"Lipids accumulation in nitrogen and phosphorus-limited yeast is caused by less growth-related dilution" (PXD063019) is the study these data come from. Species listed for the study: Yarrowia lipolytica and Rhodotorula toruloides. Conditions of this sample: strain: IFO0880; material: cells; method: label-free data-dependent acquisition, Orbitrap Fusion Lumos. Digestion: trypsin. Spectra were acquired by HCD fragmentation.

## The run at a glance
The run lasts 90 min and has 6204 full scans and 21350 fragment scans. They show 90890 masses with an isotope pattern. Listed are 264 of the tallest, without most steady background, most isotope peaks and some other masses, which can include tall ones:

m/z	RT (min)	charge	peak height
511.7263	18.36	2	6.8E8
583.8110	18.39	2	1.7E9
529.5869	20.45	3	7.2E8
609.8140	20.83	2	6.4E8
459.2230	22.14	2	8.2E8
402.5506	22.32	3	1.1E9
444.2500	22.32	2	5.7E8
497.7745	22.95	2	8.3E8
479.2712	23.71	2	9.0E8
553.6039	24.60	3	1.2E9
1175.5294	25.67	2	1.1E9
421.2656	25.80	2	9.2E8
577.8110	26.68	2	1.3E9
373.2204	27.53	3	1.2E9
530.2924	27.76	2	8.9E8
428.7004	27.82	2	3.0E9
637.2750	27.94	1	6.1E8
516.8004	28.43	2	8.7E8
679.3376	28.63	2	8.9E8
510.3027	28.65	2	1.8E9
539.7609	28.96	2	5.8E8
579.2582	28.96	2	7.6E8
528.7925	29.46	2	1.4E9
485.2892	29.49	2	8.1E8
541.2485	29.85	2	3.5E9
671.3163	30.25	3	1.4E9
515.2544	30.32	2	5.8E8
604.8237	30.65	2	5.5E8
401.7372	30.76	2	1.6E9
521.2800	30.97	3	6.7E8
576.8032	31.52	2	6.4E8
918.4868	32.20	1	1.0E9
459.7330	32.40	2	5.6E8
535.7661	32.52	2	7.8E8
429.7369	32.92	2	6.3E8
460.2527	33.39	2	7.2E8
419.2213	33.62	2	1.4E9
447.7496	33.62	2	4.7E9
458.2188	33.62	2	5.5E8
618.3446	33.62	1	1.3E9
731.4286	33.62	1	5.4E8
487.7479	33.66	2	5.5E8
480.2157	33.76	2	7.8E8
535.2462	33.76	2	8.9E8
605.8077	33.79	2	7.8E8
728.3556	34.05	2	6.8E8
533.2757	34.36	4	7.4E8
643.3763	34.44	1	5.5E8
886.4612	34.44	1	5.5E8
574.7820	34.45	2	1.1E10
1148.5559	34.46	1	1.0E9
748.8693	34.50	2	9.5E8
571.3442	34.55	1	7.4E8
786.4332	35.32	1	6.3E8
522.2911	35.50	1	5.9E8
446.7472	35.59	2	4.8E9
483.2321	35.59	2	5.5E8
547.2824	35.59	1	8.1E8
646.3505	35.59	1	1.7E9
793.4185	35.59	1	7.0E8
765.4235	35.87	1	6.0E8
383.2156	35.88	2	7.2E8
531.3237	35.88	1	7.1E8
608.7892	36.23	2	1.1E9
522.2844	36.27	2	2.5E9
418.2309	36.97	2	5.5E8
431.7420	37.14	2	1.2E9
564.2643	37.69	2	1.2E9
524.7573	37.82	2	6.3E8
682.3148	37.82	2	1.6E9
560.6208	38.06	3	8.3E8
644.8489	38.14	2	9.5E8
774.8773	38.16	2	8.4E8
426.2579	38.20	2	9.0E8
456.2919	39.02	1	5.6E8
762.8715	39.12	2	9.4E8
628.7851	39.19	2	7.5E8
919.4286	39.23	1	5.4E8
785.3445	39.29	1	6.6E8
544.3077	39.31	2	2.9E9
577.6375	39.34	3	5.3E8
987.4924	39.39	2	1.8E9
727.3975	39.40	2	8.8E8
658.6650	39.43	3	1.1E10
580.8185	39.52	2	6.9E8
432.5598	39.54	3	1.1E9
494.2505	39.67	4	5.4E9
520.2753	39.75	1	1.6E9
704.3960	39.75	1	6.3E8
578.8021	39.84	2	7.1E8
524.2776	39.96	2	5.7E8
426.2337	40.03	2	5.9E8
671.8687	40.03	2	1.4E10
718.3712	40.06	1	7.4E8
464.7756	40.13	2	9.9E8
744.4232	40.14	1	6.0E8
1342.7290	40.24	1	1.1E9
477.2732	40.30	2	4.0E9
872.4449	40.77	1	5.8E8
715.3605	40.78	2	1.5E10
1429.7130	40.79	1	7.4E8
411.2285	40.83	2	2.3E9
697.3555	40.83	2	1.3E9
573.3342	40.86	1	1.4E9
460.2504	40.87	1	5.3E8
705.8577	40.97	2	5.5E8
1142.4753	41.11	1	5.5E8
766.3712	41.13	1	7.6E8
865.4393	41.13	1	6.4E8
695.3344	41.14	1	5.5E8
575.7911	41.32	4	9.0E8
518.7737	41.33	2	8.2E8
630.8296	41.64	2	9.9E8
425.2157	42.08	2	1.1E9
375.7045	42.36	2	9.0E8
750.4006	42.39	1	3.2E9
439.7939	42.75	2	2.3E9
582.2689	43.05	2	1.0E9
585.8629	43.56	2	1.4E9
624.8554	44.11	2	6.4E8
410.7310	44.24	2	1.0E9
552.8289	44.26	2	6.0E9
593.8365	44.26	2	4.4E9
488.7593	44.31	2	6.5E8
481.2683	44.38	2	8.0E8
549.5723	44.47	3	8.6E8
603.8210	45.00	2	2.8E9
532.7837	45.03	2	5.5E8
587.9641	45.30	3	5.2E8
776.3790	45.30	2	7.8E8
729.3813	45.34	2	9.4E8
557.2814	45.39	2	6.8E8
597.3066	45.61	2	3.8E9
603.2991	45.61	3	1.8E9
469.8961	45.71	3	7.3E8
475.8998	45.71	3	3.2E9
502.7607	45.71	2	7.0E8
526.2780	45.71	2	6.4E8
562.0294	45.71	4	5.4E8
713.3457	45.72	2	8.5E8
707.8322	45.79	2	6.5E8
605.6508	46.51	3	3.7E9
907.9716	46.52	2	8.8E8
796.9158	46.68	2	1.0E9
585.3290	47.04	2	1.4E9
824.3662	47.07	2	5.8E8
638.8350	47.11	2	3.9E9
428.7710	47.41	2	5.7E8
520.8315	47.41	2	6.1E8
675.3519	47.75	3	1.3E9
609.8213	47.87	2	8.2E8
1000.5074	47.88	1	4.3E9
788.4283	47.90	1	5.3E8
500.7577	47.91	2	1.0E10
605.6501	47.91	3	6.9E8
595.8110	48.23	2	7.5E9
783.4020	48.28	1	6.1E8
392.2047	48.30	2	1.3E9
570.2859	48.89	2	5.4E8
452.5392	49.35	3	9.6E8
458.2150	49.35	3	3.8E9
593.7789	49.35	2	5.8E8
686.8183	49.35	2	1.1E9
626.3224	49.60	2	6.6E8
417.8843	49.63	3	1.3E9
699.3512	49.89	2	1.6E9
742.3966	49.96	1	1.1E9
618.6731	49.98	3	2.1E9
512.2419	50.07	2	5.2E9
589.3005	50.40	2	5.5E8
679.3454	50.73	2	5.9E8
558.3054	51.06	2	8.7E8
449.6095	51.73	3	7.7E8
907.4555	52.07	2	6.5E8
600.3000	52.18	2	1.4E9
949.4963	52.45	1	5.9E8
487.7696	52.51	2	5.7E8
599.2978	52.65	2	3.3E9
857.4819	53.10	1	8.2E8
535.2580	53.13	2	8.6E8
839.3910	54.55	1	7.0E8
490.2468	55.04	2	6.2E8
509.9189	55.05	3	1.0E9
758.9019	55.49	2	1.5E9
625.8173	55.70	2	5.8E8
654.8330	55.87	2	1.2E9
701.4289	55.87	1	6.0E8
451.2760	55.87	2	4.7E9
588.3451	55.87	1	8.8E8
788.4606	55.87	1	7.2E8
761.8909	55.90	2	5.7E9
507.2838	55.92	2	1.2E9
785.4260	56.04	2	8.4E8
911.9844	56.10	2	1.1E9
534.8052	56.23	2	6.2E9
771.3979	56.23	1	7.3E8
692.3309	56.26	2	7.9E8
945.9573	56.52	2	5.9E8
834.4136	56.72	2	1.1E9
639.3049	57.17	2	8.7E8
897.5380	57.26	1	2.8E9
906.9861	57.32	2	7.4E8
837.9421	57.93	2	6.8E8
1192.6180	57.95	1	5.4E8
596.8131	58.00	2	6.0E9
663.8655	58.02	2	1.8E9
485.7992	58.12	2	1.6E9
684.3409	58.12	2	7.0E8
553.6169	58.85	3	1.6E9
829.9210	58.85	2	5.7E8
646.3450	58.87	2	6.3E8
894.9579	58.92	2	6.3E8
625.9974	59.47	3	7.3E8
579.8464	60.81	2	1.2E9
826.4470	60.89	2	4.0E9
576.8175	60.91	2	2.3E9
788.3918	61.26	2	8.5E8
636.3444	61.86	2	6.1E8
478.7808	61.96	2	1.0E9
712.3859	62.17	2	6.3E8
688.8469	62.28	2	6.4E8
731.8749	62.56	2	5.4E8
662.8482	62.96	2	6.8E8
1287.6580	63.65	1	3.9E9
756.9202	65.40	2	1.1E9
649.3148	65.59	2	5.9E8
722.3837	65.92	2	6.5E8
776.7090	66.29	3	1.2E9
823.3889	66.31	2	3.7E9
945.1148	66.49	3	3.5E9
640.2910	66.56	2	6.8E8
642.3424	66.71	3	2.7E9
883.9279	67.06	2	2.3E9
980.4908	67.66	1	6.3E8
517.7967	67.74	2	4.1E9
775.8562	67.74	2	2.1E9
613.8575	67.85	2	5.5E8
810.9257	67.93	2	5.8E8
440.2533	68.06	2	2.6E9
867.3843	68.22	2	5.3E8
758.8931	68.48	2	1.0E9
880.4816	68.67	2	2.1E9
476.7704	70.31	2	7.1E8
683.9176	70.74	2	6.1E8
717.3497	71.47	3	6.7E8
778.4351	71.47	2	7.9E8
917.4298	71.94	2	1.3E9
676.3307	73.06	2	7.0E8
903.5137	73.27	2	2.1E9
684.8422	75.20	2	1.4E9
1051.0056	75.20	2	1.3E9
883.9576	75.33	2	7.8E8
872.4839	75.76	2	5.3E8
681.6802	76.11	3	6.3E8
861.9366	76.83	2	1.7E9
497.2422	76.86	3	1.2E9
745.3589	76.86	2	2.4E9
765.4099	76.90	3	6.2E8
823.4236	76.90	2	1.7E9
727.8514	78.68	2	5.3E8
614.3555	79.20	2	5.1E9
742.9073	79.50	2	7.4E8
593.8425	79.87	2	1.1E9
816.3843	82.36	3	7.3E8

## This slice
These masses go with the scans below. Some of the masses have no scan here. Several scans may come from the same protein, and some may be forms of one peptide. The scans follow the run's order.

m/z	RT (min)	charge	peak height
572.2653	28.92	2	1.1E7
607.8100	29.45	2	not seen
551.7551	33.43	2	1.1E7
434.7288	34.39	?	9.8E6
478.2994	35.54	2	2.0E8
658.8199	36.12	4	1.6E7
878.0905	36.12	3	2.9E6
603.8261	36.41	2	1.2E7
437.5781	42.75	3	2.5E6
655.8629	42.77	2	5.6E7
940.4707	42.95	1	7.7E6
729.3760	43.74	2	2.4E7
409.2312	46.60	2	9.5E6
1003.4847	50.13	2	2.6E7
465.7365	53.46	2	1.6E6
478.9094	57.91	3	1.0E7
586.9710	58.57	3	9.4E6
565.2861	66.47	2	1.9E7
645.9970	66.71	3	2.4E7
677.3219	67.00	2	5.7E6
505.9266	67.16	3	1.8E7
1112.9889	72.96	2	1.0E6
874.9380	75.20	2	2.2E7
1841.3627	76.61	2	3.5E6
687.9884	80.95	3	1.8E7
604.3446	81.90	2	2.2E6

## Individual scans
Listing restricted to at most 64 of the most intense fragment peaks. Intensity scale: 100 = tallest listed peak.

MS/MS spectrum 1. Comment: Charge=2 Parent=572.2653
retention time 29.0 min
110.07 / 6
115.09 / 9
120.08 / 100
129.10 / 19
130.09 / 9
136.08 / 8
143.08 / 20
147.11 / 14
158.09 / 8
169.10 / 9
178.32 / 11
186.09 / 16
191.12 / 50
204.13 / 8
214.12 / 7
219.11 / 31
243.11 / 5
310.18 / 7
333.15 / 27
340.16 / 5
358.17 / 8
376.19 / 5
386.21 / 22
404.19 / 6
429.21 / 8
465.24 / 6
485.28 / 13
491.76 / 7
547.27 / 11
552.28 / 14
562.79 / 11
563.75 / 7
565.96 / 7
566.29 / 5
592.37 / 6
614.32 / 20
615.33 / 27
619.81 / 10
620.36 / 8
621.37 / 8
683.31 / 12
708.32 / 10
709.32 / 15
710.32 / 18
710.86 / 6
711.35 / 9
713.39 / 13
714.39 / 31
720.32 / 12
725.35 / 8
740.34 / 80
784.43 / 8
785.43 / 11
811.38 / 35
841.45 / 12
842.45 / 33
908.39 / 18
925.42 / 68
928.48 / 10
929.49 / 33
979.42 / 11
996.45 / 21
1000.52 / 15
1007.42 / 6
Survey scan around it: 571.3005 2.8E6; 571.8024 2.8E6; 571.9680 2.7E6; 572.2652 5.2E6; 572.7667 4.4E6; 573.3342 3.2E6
Ions assigned: 120.08 = imm F, 129.10 = y1-H2O, 130.09 = y1-NH3, 136.08 = imm Y, 147.11 = y1, 158.09 = int AN-CO, 186.09 = int AN, 191.12 = a2, 219.11 = b2, 243.11 = int NQ, 310.18 = y2, 333.15 = b3, 376.19 = a4, 404.19 = b4, 552.28 = y4, 563.75 = precursor-NH3++, 683.31 = y5, 740.34 = y6, 811.38 = y7, 908.39 = y8-NH3, 925.42 = y8, 996.45 = y9
Top hit: FANAGMNQYK
Conf.: confident, 99%
Competing matches: n/a
Source protein: Alanine--tRNA ligase (FGENESH: predicted gene_2.62, A0A0K3C8S3)

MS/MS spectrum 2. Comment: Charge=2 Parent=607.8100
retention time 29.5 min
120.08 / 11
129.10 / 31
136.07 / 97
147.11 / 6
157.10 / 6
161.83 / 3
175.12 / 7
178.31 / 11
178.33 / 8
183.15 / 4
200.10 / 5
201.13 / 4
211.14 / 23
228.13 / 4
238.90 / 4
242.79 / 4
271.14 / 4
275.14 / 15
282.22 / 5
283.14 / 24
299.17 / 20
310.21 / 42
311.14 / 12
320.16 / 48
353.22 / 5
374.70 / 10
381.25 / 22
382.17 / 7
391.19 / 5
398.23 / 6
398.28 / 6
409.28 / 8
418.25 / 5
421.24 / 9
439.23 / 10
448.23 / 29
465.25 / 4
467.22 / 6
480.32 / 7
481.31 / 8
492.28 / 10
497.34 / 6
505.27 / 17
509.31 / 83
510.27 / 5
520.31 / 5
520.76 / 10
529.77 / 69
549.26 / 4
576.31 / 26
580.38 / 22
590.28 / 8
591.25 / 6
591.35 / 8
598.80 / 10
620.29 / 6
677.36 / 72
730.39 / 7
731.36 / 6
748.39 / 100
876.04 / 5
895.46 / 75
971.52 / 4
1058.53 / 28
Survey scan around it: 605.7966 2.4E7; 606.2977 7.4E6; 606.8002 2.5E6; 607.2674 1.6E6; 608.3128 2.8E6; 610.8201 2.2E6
Ions assigned: 120.08 = imm F, 129.10 = a2, 136.07 = imm Y, 147.11 = y1, 157.10 = b2, 283.14 = int YF-CO, 311.14 = int YF, 320.16 = b3, 374.70 = y7++, 382.17 = int YFA, 391.19 = int FATA, 439.23 = y8-H2O++, 448.23 = y8++, 467.22 = b4, 505.27 = y4, 520.76 = y9-H2O++, 529.77 = y9++, 576.31 = y5, 677.36 = y6, 730.39 = y7-H2O, 731.36 = y7-NH3, 748.39 = y7, 895.46 = y8, 1058.53 = y9
Top hit: GVYFATASRDK
Conf.: confident, 99%
Competing matches: n/a
Source protein: TFIID and SAGA subunit (AAT19DRAFT_13475, A0A2T0AEN7)

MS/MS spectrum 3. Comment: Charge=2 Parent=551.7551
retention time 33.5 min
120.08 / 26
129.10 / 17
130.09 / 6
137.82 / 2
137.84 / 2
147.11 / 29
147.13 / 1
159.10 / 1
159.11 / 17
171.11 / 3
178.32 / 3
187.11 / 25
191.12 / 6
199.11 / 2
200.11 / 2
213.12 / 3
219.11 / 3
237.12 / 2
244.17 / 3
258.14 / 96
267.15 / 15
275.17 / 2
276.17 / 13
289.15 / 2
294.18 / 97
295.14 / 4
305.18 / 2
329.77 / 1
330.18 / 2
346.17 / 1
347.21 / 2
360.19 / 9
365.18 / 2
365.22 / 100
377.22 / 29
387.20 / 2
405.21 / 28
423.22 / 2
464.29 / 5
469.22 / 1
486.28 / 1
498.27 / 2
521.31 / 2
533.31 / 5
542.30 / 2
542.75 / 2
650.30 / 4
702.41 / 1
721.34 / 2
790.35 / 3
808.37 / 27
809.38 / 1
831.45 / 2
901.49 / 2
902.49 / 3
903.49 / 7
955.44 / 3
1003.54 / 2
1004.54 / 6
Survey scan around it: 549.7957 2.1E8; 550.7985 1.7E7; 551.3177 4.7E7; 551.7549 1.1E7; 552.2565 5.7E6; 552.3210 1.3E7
Ions assigned: 120.08 = imm F, 129.10 = y1-H2O, 130.09 = y1-NH3, 147.11 = y1, 267.15 = a2, 295.14 = b2, 305.18 = y3, 469.22 = y9-H2O++, 542.75 = precursor-H2O++, 650.30 = y6, 721.34 = y7, 790.35 = y8-H2O, 808.37 = y8, 955.44 = y9
Top hit: FFSATEDGTK
Conf.: confident, 99%
Competing matches: n/a
Source protein: Alanine--tRNA ligase (FGENESH: predicted gene_2.62, A0A0K3C8S3)

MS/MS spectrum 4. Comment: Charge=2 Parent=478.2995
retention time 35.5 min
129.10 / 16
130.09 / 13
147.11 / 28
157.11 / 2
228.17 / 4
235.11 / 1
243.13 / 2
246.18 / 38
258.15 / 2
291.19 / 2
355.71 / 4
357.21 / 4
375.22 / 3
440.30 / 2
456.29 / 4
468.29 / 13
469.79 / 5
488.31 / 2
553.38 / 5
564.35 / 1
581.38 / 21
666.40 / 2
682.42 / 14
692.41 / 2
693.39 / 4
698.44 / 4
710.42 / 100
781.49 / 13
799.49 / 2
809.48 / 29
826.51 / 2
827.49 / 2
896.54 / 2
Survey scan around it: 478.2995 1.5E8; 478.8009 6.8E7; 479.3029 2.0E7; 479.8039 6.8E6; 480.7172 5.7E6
Ions assigned: 129.10 = y1-H2O, 130.09 = y1-NH3, 147.11 = y1, 228.17 = y2-H2O, 243.13 = int LE, 246.18 = y2, 258.15 = b2, 291.19 = b5++, 355.71 = b6++, 357.21 = y3-H2O, 375.22 = y3, 440.30 = a4, 468.29 = b4, 469.79 = precursor-NH3++, 488.31 = y4, 553.38 = a5, 564.35 = b5-NH3, 581.38 = b5, 682.42 = a6, 692.41 = b6-H2O, 693.39 = b6-NH3, 698.44 = y6, 710.42 = b6, 781.49 = a7, 799.49 = y7, 809.48 = b7
Top hit: RTPLLEVK
Conf.: confident, 99%
Competing matches: n/a
Source protein: TFIID and SAGA subunit (AAT19DRAFT_13475, A0A2T0AEN7)

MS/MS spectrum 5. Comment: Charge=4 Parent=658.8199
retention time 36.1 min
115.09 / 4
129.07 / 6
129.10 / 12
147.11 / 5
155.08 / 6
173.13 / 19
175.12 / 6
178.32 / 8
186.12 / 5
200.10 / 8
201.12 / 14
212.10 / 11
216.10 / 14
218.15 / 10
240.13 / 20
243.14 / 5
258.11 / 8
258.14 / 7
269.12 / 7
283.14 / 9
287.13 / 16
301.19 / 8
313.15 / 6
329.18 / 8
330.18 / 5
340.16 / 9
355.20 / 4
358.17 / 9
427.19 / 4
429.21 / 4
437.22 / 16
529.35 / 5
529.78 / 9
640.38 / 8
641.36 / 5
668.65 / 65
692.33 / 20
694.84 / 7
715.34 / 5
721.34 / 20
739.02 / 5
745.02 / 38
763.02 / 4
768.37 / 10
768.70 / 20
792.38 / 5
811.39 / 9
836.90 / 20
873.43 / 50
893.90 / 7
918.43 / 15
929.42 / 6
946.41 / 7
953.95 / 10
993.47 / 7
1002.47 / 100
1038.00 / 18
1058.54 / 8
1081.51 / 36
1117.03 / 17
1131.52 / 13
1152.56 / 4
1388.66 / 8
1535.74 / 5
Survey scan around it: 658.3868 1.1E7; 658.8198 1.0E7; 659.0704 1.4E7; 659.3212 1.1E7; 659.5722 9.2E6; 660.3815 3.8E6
Ions assigned: 129.07 = int GA, 129.10 = y1-H2O, 147.11 = y1, 173.13 = a2, 186.12 = int GK, 200.10 = int GAA, 201.12 = b2, 216.10 = int SQ, 218.15 = y2, 240.13 = b3-H2O, 258.14 = b3, 287.13 = int SGAA, 301.19 = a4, 329.18 = b4, 429.21 = int QDGK, 437.22 = y8++, 529.78 = y10++, 668.65 = y18+++, 692.33 = y19+++, 694.84 = y13++, 721.34 = y20+++, 745.02 = y21+++, 768.37 = y14++, 768.70 = y22+++, 792.38 = y23+++, 811.39 = y24+++, 836.90 = y15++, 873.43 = y8, 918.43 = y16++, 953.95 = y17++, 993.47 = y18-H2O++, 1002.47 = y18++, 1038.00 = y19++, 1058.54 = y10, 1081.51 = y20++, 1117.03 = y21++, 1152.56 = y22++, 1388.66 = y13, 1535.74 = y14
Top hit: LSGAAASAPAYHFSQDGKPQTAEEAK
Conf.: confident, 99%
Competing matches: n/a
Source protein: BY PROTMAP: gi|472580433|gb|EMS18233.1| chromatin structure-remodeling complex protein Rsc1 [Rhodosporidium toruloides NP11] gi|647395148|emb|CDR36354.1| RHTO0S02e00848g1_1 [Rhodosporidium toruloides] (FGENESH: predicted gene_1.426, A0A0K3C7U3)

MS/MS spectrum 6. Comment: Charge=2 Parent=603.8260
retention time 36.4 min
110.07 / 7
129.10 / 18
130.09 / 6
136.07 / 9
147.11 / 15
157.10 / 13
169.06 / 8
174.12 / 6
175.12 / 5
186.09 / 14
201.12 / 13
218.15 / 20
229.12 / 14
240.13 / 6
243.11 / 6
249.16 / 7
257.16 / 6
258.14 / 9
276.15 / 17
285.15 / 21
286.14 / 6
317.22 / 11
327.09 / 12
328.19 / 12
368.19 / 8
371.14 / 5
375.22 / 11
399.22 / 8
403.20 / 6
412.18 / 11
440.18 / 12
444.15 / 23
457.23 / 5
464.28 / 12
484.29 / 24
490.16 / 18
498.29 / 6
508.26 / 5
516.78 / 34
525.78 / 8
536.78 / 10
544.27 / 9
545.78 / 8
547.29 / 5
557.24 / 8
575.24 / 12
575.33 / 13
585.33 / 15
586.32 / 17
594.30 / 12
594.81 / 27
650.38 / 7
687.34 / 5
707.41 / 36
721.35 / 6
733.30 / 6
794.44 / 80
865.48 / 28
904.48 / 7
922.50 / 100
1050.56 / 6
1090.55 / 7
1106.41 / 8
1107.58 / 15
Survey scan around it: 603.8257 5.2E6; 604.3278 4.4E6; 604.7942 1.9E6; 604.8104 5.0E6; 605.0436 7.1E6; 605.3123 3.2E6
Ions assigned: 129.10 = a2, 130.09 = y1-NH3, 147.11 = y1, 157.10 = b2, 186.09 = int GQ, 201.12 = y2-NH3, 218.15 = y2, 243.11 = int GQG, 257.16 = a3, 285.15 = b3, 317.22 = y3, 464.28 = y4, 516.78 = y11-H2O++, 525.78 = y11++, 545.78 = y12-NH3++, 594.81 = precursor-H2O++, 650.38 = y6, 707.41 = y7, 794.44 = y8, 865.48 = y9, 904.48 = y10-H2O, 922.50 = y10, 1050.56 = y11, 1090.55 = y12-NH3, 1107.58 = y12
Top hit: VGQGASGSVFVAK
Conf.: confident, 99%
Competing matches: n/a
Source protein: non-specific serine/threonine protein kinase (RHTO0S_19e00738g, A0A061BF65)

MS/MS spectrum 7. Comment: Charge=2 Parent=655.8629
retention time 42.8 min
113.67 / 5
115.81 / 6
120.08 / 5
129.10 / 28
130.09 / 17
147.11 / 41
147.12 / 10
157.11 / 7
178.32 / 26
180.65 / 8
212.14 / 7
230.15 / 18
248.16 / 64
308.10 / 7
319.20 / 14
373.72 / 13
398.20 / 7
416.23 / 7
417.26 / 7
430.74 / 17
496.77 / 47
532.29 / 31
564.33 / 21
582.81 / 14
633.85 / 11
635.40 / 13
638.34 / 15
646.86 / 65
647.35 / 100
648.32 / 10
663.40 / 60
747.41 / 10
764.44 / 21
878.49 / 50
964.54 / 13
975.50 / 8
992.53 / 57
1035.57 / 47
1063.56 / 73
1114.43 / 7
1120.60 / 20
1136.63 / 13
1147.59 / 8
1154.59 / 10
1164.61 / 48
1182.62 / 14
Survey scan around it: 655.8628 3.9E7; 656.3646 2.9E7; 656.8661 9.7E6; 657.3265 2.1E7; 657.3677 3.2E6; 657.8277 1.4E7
Ions assigned: 120.08 = imm F, 129.10 = y1-H2O, 130.09 = y1-NH3, 147.11 = y1, 230.15 = y2-H2O, 248.16 = y2, 319.20 = y3, 373.72 = b6-H2O++, 417.26 = b3, 430.74 = b7-H2O++, 496.77 = b8++, 532.29 = b9++, 564.33 = b4, 582.81 = b10++, 635.40 = a5, 646.86 = precursor-H2O++, 647.35 = precursor-NH3++, 648.32 = y6, 663.40 = b5, 747.41 = y7, 764.44 = b6, 878.49 = b7, 975.50 = b8-NH3, 992.53 = b8, 1035.57 = a9, 1063.56 = b9, 1147.59 = b10-NH3, 1164.61 = b10
Top hit: RIFFVTNNATK
Conf.: confident, 99%
Competing matches: n/a
Source protein: 4-nitrophenylphosphatase (Rt10032_c03g1414, A0A511KAJ1)

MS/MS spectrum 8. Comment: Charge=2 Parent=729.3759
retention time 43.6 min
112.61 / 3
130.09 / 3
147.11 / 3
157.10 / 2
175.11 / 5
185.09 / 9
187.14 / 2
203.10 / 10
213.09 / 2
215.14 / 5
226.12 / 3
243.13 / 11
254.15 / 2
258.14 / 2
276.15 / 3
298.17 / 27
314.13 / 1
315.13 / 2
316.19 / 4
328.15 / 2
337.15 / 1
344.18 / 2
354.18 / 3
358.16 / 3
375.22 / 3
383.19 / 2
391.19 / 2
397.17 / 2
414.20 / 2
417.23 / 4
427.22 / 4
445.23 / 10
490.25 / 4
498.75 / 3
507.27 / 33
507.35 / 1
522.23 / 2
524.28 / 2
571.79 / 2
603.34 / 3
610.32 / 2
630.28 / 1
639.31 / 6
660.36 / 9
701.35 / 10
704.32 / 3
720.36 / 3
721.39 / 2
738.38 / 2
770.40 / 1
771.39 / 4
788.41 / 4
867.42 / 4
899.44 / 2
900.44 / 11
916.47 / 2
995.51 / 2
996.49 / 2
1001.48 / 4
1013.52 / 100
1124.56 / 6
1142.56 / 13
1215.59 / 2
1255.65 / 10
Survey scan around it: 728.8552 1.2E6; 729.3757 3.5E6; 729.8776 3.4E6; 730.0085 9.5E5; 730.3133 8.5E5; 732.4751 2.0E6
Ions assigned: 130.09 = y1-NH3, 147.11 = y1, 175.11 = a2, 185.09 = b2-H2O, 187.14 = int TL-CO, 203.10 = b2, 215.14 = int TL, 226.12 = int PQ, 243.13 = int LE, 258.14 = y2-H2O, 276.15 = y2, 298.17 = b3-H2O, 316.19 = b3, 344.18 = int TLE, 354.18 = int PQQ, 375.22 = y3, 414.20 = int QGLD, 417.23 = a4, 427.22 = b4-H2O, 445.23 = b4, 490.25 = y4, 498.75 = y9-NH3++, 507.27 = y9++, 524.28 = int PQQGL, 571.79 = y10++, 639.31 = int PQQGLD, 660.36 = y6, 770.40 = y7-H2O, 771.39 = y7-NH3, 788.41 = y7, 899.44 = y8-NH3, 916.47 = y8, 995.51 = y9-H2O, 996.49 = y9-NH3, 1013.52 = y9, 1124.56 = y10-H2O, 1142.56 = y10, 1255.65 = y11
Top hit: TTLEPQQGLDVEK
Conf.: confident, 99%
Competing matches: n/a
Source protein: BY PROTMAP: gi|472582658|gb|EMS20336.1| 3-methyl-2-oxobutanoate hydroxymethyltransferase [Rhodosporidium toruloides NP11] gi|647399021|emb|CDR43385.1| RHTO0S08e01156g1_1 [Rhodosporidium toruloides] (FGENESH: predicted gene_5.303, A0A0K3CEB1)

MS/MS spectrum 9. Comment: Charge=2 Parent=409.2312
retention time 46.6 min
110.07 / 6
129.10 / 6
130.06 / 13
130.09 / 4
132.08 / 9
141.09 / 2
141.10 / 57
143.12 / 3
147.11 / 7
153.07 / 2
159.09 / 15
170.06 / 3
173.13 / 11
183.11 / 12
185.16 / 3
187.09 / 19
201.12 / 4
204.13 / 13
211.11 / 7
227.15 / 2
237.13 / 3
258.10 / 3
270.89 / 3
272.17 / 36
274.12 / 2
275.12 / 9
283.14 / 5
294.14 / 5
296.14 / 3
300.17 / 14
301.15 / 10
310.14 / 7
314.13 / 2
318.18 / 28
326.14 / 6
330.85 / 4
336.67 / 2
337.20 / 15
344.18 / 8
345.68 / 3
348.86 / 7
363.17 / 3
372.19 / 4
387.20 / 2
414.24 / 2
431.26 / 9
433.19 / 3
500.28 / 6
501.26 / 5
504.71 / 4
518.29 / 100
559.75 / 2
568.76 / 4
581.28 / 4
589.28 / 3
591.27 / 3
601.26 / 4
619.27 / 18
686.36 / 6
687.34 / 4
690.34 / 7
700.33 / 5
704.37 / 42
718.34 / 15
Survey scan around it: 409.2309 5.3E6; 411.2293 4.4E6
Ions assigned: 129.10 = y1-H2O, 130.09 = y1-NH3, 147.11 = y1, 159.09 = imm W, 173.13 = int SL-CO, 183.11 = int SL-H2O, 201.12 = int SL, 204.13 = y2, 272.17 = a2, 274.12 = int WS, 300.17 = b2, 301.15 = y3-NH3, 318.18 = y3, 344.18 = y6-NH3++, 372.19 = int SLNG, 387.20 = b3, 414.24 = y4-NH3, 431.26 = y4, 500.28 = b4, 501.26 = y5-NH3, 518.29 = y5, 686.36 = y6-H2O, 687.34 = y6-NH3, 704.37 = y6
Top hit: LWSLNGK
Conf.: confident, 99%
Competing matches: n/a
Source protein: TFIID and SAGA subunit (AAT19DRAFT_13475, A0A2T0AEN7)

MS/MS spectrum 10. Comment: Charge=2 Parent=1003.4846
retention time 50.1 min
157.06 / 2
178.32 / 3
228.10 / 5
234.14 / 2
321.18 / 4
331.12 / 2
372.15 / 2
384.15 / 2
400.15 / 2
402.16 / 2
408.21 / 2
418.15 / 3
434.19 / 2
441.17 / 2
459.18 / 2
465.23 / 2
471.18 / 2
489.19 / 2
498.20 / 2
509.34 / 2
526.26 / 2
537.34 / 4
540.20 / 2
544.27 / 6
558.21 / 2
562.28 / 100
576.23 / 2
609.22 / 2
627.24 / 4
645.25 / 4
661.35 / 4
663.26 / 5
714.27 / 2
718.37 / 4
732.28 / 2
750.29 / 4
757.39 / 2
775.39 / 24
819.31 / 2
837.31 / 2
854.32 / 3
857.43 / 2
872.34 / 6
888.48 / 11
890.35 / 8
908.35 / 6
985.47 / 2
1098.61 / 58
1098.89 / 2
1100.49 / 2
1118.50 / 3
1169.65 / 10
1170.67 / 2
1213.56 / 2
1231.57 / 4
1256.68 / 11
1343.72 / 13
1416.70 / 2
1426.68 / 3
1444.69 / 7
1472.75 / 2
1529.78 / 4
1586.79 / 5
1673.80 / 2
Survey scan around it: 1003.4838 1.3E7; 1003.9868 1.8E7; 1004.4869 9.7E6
Ions assigned: 157.06 = b2-H2O, 228.10 = b3-H2O, 234.14 = y2, 321.18 = y3, 331.12 = int SGGE, 402.16 = b5-H2O, 408.21 = y4, 459.18 = b6-H2O, 465.23 = y5, 537.34 = int PLLGGV, 544.27 = y6-H2O, 562.28 = y6, 645.25 = b8-H2O, 661.35 = y7, 663.26 = b8, 718.37 = y8, 732.28 = b9-H2O, 750.29 = b9, 757.39 = y9-H2O, 775.39 = y9, 819.31 = b10-H2O, 837.31 = b10, 888.48 = y10, 890.35 = b11-H2O, 908.35 = b11, 1098.61 = y12, 1100.49 = b13-H2O, 1118.50 = b13, 1169.65 = y13, 1213.56 = b14-H2O, 1231.57 = b14, 1256.68 = y14, 1343.72 = y15, 1416.70 = a17, 1426.68 = b17-H2O, 1444.69 = b17, 1472.75 = y16, 1529.78 = y17, 1586.79 = y18
Top hit: SSASSGGESSAPLLGGVPGSSSK
Conf.: confident, 99%
Competing matches: n/a
Source protein: RHTO0S07e05600g1_1 (RHTO0S_07e05600g, A0A061AZE2)

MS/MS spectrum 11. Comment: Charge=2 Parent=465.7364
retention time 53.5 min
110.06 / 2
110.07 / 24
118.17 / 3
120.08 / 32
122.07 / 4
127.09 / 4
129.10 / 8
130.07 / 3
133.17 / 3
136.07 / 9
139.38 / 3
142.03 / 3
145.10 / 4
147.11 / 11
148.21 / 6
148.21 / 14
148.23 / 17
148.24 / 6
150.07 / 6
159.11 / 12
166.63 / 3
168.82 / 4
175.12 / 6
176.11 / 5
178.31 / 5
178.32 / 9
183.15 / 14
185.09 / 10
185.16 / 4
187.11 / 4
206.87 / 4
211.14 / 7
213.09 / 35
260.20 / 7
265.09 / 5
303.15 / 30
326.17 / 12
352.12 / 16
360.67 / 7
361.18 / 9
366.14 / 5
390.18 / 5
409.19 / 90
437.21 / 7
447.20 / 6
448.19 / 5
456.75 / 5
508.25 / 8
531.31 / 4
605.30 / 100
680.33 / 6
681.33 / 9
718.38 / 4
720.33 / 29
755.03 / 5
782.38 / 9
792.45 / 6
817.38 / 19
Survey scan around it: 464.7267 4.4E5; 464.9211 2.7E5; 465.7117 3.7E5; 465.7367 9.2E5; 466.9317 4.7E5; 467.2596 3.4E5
Ions assigned: 120.08 = imm F, 175.12 = y1, 183.15 = a2, 185.09 = int PD-CO, 211.14 = b2, 213.09 = int PD, 303.15 = y5++, 326.17 = b3, 360.67 = y6++, 361.18 = y3, 409.19 = y7++, 508.25 = y4, 605.30 = y5, 720.33 = y6, 817.38 = y7
Top hit: LPDPFGER
Conf.: confident, 99%
Competing matches: n/a
Source protein: a variant or close relative of 4-nitrophenylphosphatase (Rt10032_c03g1414, A0A511KAJ1)

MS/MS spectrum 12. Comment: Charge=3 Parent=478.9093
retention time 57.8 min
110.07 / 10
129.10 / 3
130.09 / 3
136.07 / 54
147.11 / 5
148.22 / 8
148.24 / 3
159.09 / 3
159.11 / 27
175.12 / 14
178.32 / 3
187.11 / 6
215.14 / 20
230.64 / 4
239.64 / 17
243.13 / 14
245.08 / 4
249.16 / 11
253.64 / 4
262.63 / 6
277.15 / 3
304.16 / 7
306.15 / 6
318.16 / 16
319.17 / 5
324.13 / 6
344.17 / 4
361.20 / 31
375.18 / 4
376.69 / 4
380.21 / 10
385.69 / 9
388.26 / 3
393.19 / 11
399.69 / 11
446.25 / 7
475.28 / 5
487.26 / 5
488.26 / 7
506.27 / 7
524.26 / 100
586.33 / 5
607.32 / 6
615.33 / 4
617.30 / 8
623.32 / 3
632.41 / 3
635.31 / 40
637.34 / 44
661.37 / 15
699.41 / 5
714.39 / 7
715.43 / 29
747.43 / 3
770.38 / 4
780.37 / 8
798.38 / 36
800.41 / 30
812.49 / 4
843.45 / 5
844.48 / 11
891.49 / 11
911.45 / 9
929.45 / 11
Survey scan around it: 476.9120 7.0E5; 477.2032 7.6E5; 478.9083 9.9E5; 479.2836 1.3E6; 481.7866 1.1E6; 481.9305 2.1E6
Ions assigned: 110.07 = imm H, 136.07 = imm Y, 159.09 = imm W, 175.12 = y1, 215.14 = int LE-CO, 243.13 = int LE, 249.16 = int YL-CO, 253.64 = b5++, 262.63 = y3++, 277.15 = int YL, 306.15 = b3, 318.16 = b6++, 319.17 = y4++, 344.17 = y2-NH3, 361.20 = y2, 375.18 = b4-H2O, 393.19 = b4, 399.69 = b7++, 488.26 = b5-H2O, 506.27 = b5, 524.26 = y3, 607.32 = a6, 617.30 = b6-H2O, 635.31 = b6, 637.34 = y4, 770.38 = a7, 780.37 = b7-H2O, 798.38 = b7, 800.41 = y5, 911.45 = b8, 929.45 = y6
Top hit: PAHSLEYLYWR
Conf.: confident, 99%
Competing matches: n/a
Source protein: BY PROTMAP: gi|472580433|gb|EMS18233.1| chromatin structure-remodeling complex protein Rsc1 [Rhodosporidium toruloides NP11] gi|647395148|emb|CDR36354.1| RHTO0S02e00848g1_1 [Rhodosporidium toruloides] (FGENESH: predicted gene_1.426, A0A0K3C7U3)

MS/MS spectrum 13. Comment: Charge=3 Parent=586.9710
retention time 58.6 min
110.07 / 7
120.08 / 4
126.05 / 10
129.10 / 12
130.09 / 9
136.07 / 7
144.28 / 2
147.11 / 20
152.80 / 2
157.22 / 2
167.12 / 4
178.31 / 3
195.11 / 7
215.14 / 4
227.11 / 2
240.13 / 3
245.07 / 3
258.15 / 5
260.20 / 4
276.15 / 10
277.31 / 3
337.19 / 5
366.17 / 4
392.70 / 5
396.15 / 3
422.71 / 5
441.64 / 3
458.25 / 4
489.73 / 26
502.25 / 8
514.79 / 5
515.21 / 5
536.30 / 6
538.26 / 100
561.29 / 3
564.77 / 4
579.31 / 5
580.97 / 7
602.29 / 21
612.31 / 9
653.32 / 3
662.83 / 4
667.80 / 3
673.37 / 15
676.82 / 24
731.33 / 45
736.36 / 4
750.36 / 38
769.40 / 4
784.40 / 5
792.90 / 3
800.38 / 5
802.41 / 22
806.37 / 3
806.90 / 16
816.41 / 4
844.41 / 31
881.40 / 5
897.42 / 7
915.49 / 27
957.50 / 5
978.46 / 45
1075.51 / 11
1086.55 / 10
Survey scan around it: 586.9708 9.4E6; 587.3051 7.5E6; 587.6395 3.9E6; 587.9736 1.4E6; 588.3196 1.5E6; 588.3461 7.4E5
Ions assigned: 110.07 = imm H, 120.08 = imm F, 129.10 = y1-H2O, 130.09 = y1-NH3, 147.11 = y1, 227.11 = b2-NH3, 245.07 = int DE, 260.20 = y2, 337.19 = y5++, 366.17 = b7++, 392.70 = y6-H2O++, 396.15 = int EHE, 422.71 = b8++, 458.25 = y7++, 514.79 = y8++, 536.30 = y4, 579.31 = y9++, 580.97 = precursor-H2O+++, 602.29 = b6, 612.31 = b11++, 673.37 = y5, 676.82 = b12++, 731.33 = b7, 750.36 = b13++, 784.40 = y6-H2O, 802.41 = y6, 806.90 = b14++, 844.41 = b8, 915.49 = y7, 957.50 = b9, 1086.55 = b10
Top hit: SRATADELLEHEFLK
Conf.: confident, 99%
Competing matches: n/a
Source protein: non-specific serine/threonine protein kinase (RHTO0S_19e00738g, A0A061BF65)

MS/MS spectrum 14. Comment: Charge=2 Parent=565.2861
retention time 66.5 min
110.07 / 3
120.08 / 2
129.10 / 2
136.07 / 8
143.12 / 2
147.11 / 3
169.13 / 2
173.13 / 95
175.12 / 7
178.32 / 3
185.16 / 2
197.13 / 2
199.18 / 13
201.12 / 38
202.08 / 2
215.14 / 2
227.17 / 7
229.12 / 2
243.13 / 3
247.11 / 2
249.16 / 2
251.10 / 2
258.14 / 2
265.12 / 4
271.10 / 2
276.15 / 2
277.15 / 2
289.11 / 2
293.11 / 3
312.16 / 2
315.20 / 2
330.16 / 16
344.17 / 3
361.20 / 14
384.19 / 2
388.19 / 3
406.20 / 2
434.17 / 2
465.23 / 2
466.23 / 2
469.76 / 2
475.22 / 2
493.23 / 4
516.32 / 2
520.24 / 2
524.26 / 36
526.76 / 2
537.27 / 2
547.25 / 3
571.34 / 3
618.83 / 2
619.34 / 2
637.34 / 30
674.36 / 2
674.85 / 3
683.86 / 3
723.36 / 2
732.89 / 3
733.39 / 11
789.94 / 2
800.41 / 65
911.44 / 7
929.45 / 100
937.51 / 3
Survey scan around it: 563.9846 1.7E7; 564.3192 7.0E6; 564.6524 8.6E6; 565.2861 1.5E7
Relative to scan 12, the neutral mass is about 305.15 Da lighter. The peaks in common include scan 12's y1, y2, y3, y4, y5 and y6. Shifted by that mass: that scan's b5 to 201.12 (b2 here), b6 to 330.16 (b3 here), b7 to 493.23 (b4 here).
Ions assigned: 136.07 = imm Y, 173.13 = a2, 175.12 = y1, 201.12 = b2, 215.14 = int LE-CO, 243.13 = int LE, 249.16 = int YL-CO, 265.12 = int EY-CO, 277.15 = int YL, 293.11 = int EY, 312.16 = b3-H2O, 330.16 = b3, 344.17 = y2-NH3, 361.20 = y2, 388.19 = int LEY-H2O, 406.20 = int LEY, 465.23 = y6++, 475.22 = b4-H2O, 493.23 = b4, 524.26 = y3, 619.34 = y4-H2O, 637.34 = y4, 800.41 = y5, 911.44 = y6-H2O, 929.45 = y6
Top hit: SLEYLYWR
Conf.: confident, 99%
Competing matches: n/a
Source protein: BY PROTMAP: gi|472580433|gb|EMS18233.1| chromatin structure-remodeling complex protein Rsc1 [Rhodosporidium toruloides NP11] gi|647395148|emb|CDR36354.1| RHTO0S02e00848g1_1 [Rhodosporidium toruloides] (FGENESH: predicted gene_1.426, A0A0K3C7U3)

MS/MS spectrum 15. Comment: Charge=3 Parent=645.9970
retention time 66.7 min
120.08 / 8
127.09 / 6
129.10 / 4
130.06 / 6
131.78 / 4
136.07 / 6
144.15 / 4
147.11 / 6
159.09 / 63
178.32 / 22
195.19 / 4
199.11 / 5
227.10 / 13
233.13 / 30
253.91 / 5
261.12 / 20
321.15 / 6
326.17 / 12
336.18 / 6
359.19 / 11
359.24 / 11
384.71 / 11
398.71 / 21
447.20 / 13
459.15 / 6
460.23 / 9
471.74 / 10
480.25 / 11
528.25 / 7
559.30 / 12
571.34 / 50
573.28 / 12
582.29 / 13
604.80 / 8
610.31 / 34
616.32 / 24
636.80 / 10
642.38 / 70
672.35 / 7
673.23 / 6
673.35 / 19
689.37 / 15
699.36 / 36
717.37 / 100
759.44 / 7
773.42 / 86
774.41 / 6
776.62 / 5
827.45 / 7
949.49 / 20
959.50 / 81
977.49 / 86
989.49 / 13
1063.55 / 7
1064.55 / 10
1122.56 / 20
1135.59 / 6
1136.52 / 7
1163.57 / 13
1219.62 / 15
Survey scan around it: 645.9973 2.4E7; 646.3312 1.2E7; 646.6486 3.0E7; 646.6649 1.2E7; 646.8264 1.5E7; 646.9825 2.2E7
Ions assigned: 129.10 = y1-H2O, 136.07 = imm Y, 147.11 = y1, 159.09 = imm W, 199.11 = int TP, 227.10 = int PE, 233.13 = int PY-CO, 261.12 = int PY, 326.17 = int PEV, 359.19 = b7++, 398.71 = b8-H2O++, 447.20 = int PYW, 460.23 = b4, 471.74 = y8-NH3++, 480.25 = y8++, 559.30 = b5, 571.34 = y5, 573.28 = b10-H2O++, 582.29 = b10++, 610.31 = y10++, 616.32 = b6, 642.38 = y6, 689.37 = a7, 699.36 = b7-H2O, 717.37 = b7, 773.42 = y7, 949.49 = a9, 959.50 = y8, 977.49 = b9, 1122.56 = y9, 1163.57 = b10, 1219.62 = y10
Top hit: RATMVGTPYWMAPEVVK
Conf.: confident, 99%
Competing matches: n/a
Source protein: non-specific serine/threonine protein kinase (RHTO0S_19e00738g, A0A061BF65)

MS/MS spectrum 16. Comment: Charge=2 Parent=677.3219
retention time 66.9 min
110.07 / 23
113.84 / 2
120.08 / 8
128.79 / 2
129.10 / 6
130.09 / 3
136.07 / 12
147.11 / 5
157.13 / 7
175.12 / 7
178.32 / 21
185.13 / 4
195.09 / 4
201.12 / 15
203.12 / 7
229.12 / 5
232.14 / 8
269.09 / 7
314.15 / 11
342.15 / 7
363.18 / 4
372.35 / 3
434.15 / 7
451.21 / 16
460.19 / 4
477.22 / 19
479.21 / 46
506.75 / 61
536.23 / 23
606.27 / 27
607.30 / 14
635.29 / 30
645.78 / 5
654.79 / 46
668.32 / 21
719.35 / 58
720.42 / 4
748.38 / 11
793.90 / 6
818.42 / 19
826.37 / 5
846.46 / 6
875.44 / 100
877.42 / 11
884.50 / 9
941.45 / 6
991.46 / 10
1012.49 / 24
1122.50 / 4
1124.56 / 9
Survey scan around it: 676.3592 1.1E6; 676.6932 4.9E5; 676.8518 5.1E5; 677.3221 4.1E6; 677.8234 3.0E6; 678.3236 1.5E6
Ions assigned: 110.07 = imm H, 175.12 = y1, 195.09 = int HG, 232.14 = y2, 314.15 = a2, 342.15 = b2, 363.18 = y3, 451.21 = a3, 460.19 = y4-NH3, 477.22 = y4, 479.21 = b3, 506.75 = y9++, 536.23 = b4, 606.27 = y5, 607.30 = a5, 635.29 = b5, 668.32 = precursor-H2O++, 719.35 = y6, 748.38 = b6, 818.42 = y7, 875.44 = y8, 877.42 = b7, 991.46 = b8, 1012.49 = y9, 1122.50 = b9
Top hit: C(+125.05)LHGVLENMGR
Conf.: confident, 99%
Competing matches: n/a
Source protein: BY PROTMAP: gi|472580433|gb|EMS18233.1| chromatin structure-remodeling complex protein Rsc1 [Rhodosporidium toruloides NP11] gi|647395148|emb|CDR36354.1| RHTO0S02e00848g1_1 [Rhodosporidium toruloides] (FGENESH: predicted gene_1.426, A0A0K3C7U3)

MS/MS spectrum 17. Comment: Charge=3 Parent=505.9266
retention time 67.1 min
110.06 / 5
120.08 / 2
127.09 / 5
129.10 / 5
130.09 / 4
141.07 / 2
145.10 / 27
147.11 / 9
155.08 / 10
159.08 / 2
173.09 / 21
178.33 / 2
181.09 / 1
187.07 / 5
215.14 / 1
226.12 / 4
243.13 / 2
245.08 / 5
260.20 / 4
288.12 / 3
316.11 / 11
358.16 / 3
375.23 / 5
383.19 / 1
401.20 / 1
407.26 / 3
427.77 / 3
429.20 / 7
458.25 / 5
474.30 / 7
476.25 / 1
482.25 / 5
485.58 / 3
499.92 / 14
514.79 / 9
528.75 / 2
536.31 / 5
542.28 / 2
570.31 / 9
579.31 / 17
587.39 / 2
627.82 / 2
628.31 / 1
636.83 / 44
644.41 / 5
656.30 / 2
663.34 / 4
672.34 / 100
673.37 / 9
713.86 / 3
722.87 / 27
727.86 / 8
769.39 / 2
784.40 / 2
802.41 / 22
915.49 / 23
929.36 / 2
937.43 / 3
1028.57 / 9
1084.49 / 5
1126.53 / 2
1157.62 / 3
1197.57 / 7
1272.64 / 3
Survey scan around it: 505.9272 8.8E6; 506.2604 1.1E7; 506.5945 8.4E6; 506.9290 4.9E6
Against scan 13, this peptide measures about 243.13 Da lighter. Recurring here: that scan's y2, y4, y5, y6, y7, y7++, y8++ and y9++.
Ions assigned: 120.08 = imm F, 129.10 = y1-H2O, 130.09 = y1-NH3, 145.10 = a2, 147.11 = y1, 155.08 = b2-H2O, 159.08 = int AD-CO, 173.09 = b2, 187.07 = int AD, 215.14 = int EL-CO, 226.12 = b3-H2O, 243.13 = int EL, 245.08 = int DE, 260.20 = y2, 288.12 = int TAD, 316.11 = int ADE, 358.16 = int DEL, 407.26 = y3, 429.20 = int ADEL, 458.25 = y7++, 482.25 = y12+++, 499.92 = precursor-H2O+++, 514.79 = y8++, 536.31 = y4, 570.31 = y9-H2O++, 579.31 = y9++, 627.82 = y10-H2O++, 628.31 = y10-NH3++, 636.83 = y10++, 663.34 = y11-H2O++, 672.34 = y11++, 673.37 = y5, 713.86 = y12-H2O++, 722.87 = y12++, 784.40 = y6-H2O, 802.41 = y6, 915.49 = y7, 1028.57 = y8, 1157.62 = y9, 1272.64 = y10
Top hit: ATADELLEHEFLK
Conf.: confident, 99%
Competing matches: n/a
Source protein: non-specific serine/threonine protein kinase (RHTO0S_19e00738g, A0A061BF65)

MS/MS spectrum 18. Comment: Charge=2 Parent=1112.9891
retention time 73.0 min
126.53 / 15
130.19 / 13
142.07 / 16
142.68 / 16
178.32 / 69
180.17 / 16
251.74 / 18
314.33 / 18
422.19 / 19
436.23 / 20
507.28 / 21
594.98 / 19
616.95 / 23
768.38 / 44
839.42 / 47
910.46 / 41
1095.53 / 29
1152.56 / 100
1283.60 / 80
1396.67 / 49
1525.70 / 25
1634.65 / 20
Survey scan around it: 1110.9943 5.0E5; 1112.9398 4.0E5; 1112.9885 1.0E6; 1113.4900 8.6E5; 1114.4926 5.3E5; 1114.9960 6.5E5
Ions assigned: 436.23 = y4, 507.28 = y5, 768.38 = y8, 839.42 = y9, 910.46 = y10, 1095.53 = y12, 1152.56 = y13, 1283.60 = y14, 1396.67 = y15, 1525.70 = y16
Top hit: GGWC(+125.05)GNELMGNAAAGGFATSTK
Conf.: probable, 90%
Competing matches: n/a
Source protein: TFIID and SAGA subunit (AAT19DRAFT_13475, A0A2T0AEN7)

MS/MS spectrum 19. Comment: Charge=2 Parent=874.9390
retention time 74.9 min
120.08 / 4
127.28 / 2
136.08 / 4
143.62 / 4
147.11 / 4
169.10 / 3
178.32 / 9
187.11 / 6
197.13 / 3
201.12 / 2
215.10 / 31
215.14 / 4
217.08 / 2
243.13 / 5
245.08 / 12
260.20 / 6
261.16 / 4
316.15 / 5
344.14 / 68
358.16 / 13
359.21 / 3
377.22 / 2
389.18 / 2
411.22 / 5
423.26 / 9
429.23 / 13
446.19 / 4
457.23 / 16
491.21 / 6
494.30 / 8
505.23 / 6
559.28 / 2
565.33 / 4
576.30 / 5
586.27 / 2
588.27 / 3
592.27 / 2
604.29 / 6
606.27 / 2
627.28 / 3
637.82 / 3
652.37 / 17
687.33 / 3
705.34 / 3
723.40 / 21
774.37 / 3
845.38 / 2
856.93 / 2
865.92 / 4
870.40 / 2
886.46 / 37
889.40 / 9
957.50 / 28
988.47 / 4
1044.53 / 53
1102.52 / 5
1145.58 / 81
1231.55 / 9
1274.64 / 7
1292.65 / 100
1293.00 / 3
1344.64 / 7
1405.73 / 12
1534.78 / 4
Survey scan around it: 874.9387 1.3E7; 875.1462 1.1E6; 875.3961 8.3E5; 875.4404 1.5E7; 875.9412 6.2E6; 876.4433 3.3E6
Ions assigned: 120.08 = imm F, 136.08 = imm Y, 147.11 = y1, 187.11 = a2, 215.10 = b2, 215.14 = int EI-CO, 217.08 = int DE-CO, 243.13 = int EI, 245.08 = int DE, 260.20 = y2, 261.16 = int IF, 316.15 = a3, 344.14 = b3, 358.16 = int DEI, 423.26 = y3, 429.23 = a4, 457.23 = b4, 494.30 = y4, 505.23 = int DEIF, 565.33 = y5, 576.30 = a5, 604.29 = b5, 637.82 = y12-H2O++, 652.37 = y6, 687.33 = b6-H2O, 705.34 = b6, 723.40 = y7, 774.37 = b7-H2O, 865.92 = precursor-H2O++, 886.46 = y8, 957.50 = y9, 1044.53 = y10, 1145.58 = y11, 1274.64 = y12-H2O, 1292.65 = y12, 1405.73 = y13, 1534.78 = y14
Top hit: VDEIFTSAYASAAYLK
Conf.: confident, 99%
Competing matches: n/a
Source protein: 4-nitrophenylphosphatase (Rt10032_c03g1414, A0A511KAJ1)

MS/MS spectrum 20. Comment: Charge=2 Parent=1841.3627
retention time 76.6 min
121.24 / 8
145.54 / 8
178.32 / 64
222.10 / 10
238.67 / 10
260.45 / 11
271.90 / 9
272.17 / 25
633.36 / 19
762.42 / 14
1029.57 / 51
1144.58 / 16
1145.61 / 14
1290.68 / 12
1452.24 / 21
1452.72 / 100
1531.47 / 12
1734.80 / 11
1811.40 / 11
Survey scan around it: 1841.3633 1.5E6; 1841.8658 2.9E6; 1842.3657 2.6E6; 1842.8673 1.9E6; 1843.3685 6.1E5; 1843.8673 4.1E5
Ions assigned: 272.17 = y2, 633.36 = y5, 762.42 = y6, 1029.57 = y9, 1144.58 = y10, 1452.24 = y29++
Top hit: SETTDASSPPSASDTTVVSTASNASSVDPAVELTFPR
Conf.: possible, 60%
Competing matches: n/a
Source protein: BY PROTMAP: gi|472582658|gb|EMS20336.1| 3-methyl-2-oxobutanoate hydroxymethyltransferase [Rhodosporidium toruloides NP11] gi|647399021|emb|CDR43385.1| RHTO0S08e01156g1_1 [Rhodosporidium toruloides] (FGENESH: predicted gene_5.303, A0A0K3CEB1), if the peptide is right

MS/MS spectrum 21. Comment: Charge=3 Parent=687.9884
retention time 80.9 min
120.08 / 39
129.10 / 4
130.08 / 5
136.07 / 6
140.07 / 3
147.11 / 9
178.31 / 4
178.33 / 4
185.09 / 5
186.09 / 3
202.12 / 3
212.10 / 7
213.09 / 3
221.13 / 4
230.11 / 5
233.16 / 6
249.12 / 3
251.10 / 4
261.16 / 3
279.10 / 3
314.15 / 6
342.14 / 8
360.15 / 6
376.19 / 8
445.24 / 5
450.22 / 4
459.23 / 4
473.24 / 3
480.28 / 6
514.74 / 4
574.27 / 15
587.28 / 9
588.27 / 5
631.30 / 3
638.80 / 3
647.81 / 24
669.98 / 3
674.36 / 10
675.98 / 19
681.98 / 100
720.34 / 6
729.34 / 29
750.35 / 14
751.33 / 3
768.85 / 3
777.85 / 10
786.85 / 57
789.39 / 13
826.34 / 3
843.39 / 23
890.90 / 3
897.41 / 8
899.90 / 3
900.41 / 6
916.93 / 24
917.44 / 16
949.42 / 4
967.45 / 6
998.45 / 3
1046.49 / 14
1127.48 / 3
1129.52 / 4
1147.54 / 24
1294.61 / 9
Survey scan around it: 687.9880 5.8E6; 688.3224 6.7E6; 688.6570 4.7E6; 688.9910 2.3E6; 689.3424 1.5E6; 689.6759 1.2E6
Ions assigned: 120.08 = imm F, 129.10 = y1-H2O, 130.08 = y1-NH3, 136.07 = imm Y, 147.11 = y1, 202.12 = a2, 212.10 = b2-H2O, 213.09 = b2-NH3, 221.13 = int TF-CO, 230.11 = b2, 233.16 = int FL-CO, 249.12 = int TF, 251.10 = int DY-CO, 261.16 = int FL, 279.10 = int DY, 360.15 = b3-NH3, 376.19 = int FLD, 450.22 = y8-H2O++, 459.23 = y8++, 473.24 = b4-NH3, 480.28 = y4, 514.74 = y9-H2O++, 574.27 = y10++, 587.28 = b5-H2O, 588.27 = b5-NH3, 638.80 = y11-H2O++, 647.81 = y11++, 674.36 = y6, 681.98 = precursor-H2O+++, 720.34 = y12-H2O++, 729.34 = y12++, 750.35 = b6-H2O, 751.33 = b6-NH3, 777.85 = y13-H2O++, 786.85 = y13++, 789.39 = y7, 843.39 = y14++, 897.41 = b7-H2O, 900.41 = y8-NH3, 916.93 = y15++, 917.44 = y8, 949.42 = b16-H2O++, 967.45 = y16++, 998.45 = b8-H2O, 1046.49 = y9, 1129.52 = y10-H2O, 1147.54 = y10, 1294.61 = y11
Top hit: QTFLDYFTEQN(+0.98)GHSFVK
Conf.: confident, 99%
Competing matches: n/a
Source protein: Alanine--tRNA ligase (FGENESH: predicted gene_2.62, A0A0K3C8S3)

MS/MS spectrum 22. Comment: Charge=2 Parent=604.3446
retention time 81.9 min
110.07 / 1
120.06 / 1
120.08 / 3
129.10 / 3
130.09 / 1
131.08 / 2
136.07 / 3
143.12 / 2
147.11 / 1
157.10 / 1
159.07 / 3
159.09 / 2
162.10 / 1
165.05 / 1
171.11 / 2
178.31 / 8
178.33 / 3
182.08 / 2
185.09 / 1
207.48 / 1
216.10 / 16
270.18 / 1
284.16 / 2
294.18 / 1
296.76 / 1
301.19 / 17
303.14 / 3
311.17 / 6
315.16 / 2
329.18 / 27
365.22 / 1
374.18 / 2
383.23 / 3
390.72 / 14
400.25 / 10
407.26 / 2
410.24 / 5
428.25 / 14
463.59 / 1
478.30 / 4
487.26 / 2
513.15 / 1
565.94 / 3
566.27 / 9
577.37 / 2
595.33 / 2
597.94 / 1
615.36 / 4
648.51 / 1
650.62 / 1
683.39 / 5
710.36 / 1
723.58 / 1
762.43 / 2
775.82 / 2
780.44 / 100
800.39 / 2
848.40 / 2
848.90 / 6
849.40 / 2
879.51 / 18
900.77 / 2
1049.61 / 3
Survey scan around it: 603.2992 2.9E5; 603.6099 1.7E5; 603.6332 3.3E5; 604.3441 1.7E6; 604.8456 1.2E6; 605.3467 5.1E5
Ions assigned: 110.07 = imm H, 120.08 = imm F, 131.08 = a2, 143.12 = int GL-CO, 159.07 = b2, 171.11 = int GL, 216.10 = b3, 270.18 = int GLV, 294.18 = int VPP, 301.19 = a4, 303.14 = y2, 311.17 = b4-H2O, 329.18 = b4, 374.18 = y3, 390.72 = y7++, 400.25 = a5, 407.26 = int LVPP, 410.24 = b5-H2O, 428.25 = b5, 478.30 = int PPVIA, 487.26 = y4, 595.33 = precursor-H2O++, 615.36 = int PPVIAH, 683.39 = y6, 780.44 = y7, 879.51 = y8, 1049.61 = y10
Top hit: SAGLVPPVIAHF
Conf.: confident, 99%
Competing matches: n/a
Source protein: TFIID and SAGA subunit (AAT19DRAFT_13475, A0A2T0AEN7)

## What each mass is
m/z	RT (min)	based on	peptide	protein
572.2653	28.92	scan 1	FANAGMNQYK	Alanine--tRNA ligase (A0A0K3C8S3)
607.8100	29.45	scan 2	GVYFATASRDK	TFIID and SAGA subunit (A0A2T0AEN7)
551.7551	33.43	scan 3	FFSATEDGTK	Alanine--tRNA ligase (A0A0K3C8S3)
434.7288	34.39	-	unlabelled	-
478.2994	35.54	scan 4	RTPLLEVK	TFIID and SAGA subunit (A0A2T0AEN7)
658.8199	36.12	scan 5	LSGAAASAPAYHFSQDGKPQTAEEAK	BY PROTMAP: gi|472580433|gb|EMS18233.1| chromatin structure-remodeling complex protein Rsc1 [Rhodosporidium toruloides NP11] gi|647395148|emb|CDR36354.1| RHTO0S02e00848g1_1 [Rhodosporidium toruloides] (A0A0K3C7U3)
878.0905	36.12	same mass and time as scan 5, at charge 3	LSGAAASAPAYHFSQDGKPQTAEEAK	BY PROTMAP: gi|472580433|gb|EMS18233.1| chromatin structure-remodeling complex protein Rsc1 [Rhodosporidium toruloides NP11] gi|647395148|emb|CDR36354.1| RHTO0S02e00848g1_1 [Rhodosporidium toruloides] (A0A0K3C7U3)
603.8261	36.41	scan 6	VGQGASGSVFVAK	non-specific serine/threonine protein kinase (A0A061BF65)
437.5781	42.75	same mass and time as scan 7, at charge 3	RIFFVTNNATK	4-nitrophenylphosphatase (A0A511KAJ1)
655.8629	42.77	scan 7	RIFFVTNNATK	4-nitrophenylphosphatase (A0A511KAJ1)
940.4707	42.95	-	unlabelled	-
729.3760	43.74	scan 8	TTLEPQQGLDVEK	BY PROTMAP: gi|472582658|gb|EMS20336.1| 3-methyl-2-oxobutanoate hydroxymethyltransferase [Rhodosporidium toruloides NP11] gi|647399021|emb|CDR43385.1| RHTO0S08e01156g1_1 [Rhodosporidium toruloides] (A0A0K3CEB1)
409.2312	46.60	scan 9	LWSLNGK	TFIID and SAGA subunit (A0A2T0AEN7)
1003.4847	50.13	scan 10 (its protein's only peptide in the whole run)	SSASSGGESSAPLLGGVPGSSSK	RHTO0S07e05600g1_1 (A0A061AZE2) (rests on one peptide)
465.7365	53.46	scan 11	LPDPFGER	a variant or close relative of 4-nitrophenylphosphatase (A0A511KAJ1)
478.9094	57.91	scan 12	PAHSLEYLYWR	BY PROTMAP: gi|472580433|gb|EMS18233.1| chromatin structure-remodeling complex protein Rsc1 [Rhodosporidium toruloides NP11] gi|647395148|emb|CDR36354.1| RHTO0S02e00848g1_1 [Rhodosporidium toruloides] (A0A0K3C7U3)
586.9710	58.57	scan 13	SRATADELLEHEFLK	non-specific serine/threonine protein kinase (A0A061BF65)
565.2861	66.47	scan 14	SLEYLYWR	BY PROTMAP: gi|472580433|gb|EMS18233.1| chromatin structure-remodeling complex protein Rsc1 [Rhodosporidium toruloides NP11] gi|647395148|emb|CDR36354.1| RHTO0S02e00848g1_1 [Rhodosporidium toruloides] (A0A0K3C7U3)
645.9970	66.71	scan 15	RATMVGTPYWMAPEVVK	non-specific serine/threonine protein kinase (A0A061BF65)
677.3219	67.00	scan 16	C(+125.05)LHGVLENMGR	BY PROTMAP: gi|472580433|gb|EMS18233.1| chromatin structure-remodeling complex protein Rsc1 [Rhodosporidium toruloides NP11] gi|647395148|emb|CDR36354.1| RHTO0S02e00848g1_1 [Rhodosporidium toruloides] (A0A0K3C7U3)
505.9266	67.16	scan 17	ATADELLEHEFLK	non-specific serine/threonine protein kinase (A0A061BF65)
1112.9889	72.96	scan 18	GGWC(+125.05)GNELMGNAAAGGFATSTK	TFIID and SAGA subunit (A0A2T0AEN7)
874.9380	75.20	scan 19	VDEIFTSAYASAAYLK	4-nitrophenylphosphatase (A0A511KAJ1)
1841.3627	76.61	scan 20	SETTDASSPPSASDTTVVSTASNASSVDPAVELTFPR (uncertain)	BY PROTMAP: gi|472582658|gb|EMS20336.1| 3-methyl-2-oxobutanoate hydroxymethyltransferase [Rhodosporidium toruloides NP11] gi|647399021|emb|CDR43385.1| RHTO0S08e01156g1_1 [Rhodosporidium toruloides] (A0A0K3CEB1), if the peptide is right
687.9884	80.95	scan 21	QTFLDYFTEQN(+0.98)GHSFVK	Alanine--tRNA ligase (A0A0K3C8S3)
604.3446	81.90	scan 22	SAGLVPPVIAHF	TFIID and SAGA subunit (A0A2T0AEN7)

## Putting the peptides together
- Scans 1, 3 and 21: 3 peptides of Alanine--tRNA ligase (FGENESH: predicted gene_2.62, A0A0K3C8S3). These scans cover residues 18-34, 48-57 and 884-893 of its 957 residues.
- Scans 2, 4, 9, 18 and 22: 5 peptides of TFIID and SAGA subunit (AAT19DRAFT_13475, A0A2T0AEN7). These scans cover residues 507-513, 614-624, 853-860, 1497-1518 and 1553-1564 of its 1967 residues.
- Scans 5, 12, 14 and 16: 4 peptides of BY PROTMAP: gi|472580433|gb|EMS18233.1| chromatin structure-remodeling complex protein Rsc1 [Rhodosporidium toruloides NP11] gi|647395148|emb|CDR36354.1| RHTO0S02e00848g1_1 [Rhodosporidium toruloides] (FGENESH: predicted gene_1.426, A0A0K3C7U3). These scans cover residues 58-68, 622-647 and 765-775 of its 783 residues.
- Scans 6, 13, 15 and 17: 4 peptides of non-specific serine/threonine protein kinase (RHTO0S_19e00738g, A0A061BF65). These scans cover residues 504-516, 650-666 and 737-751 of its 770 residues.
- Scans 7, 11 and 19: 3 peptides of 4-nitrophenylphosphatase (Rt10032_c03g1414, A0A511KAJ1) or of its close relatives.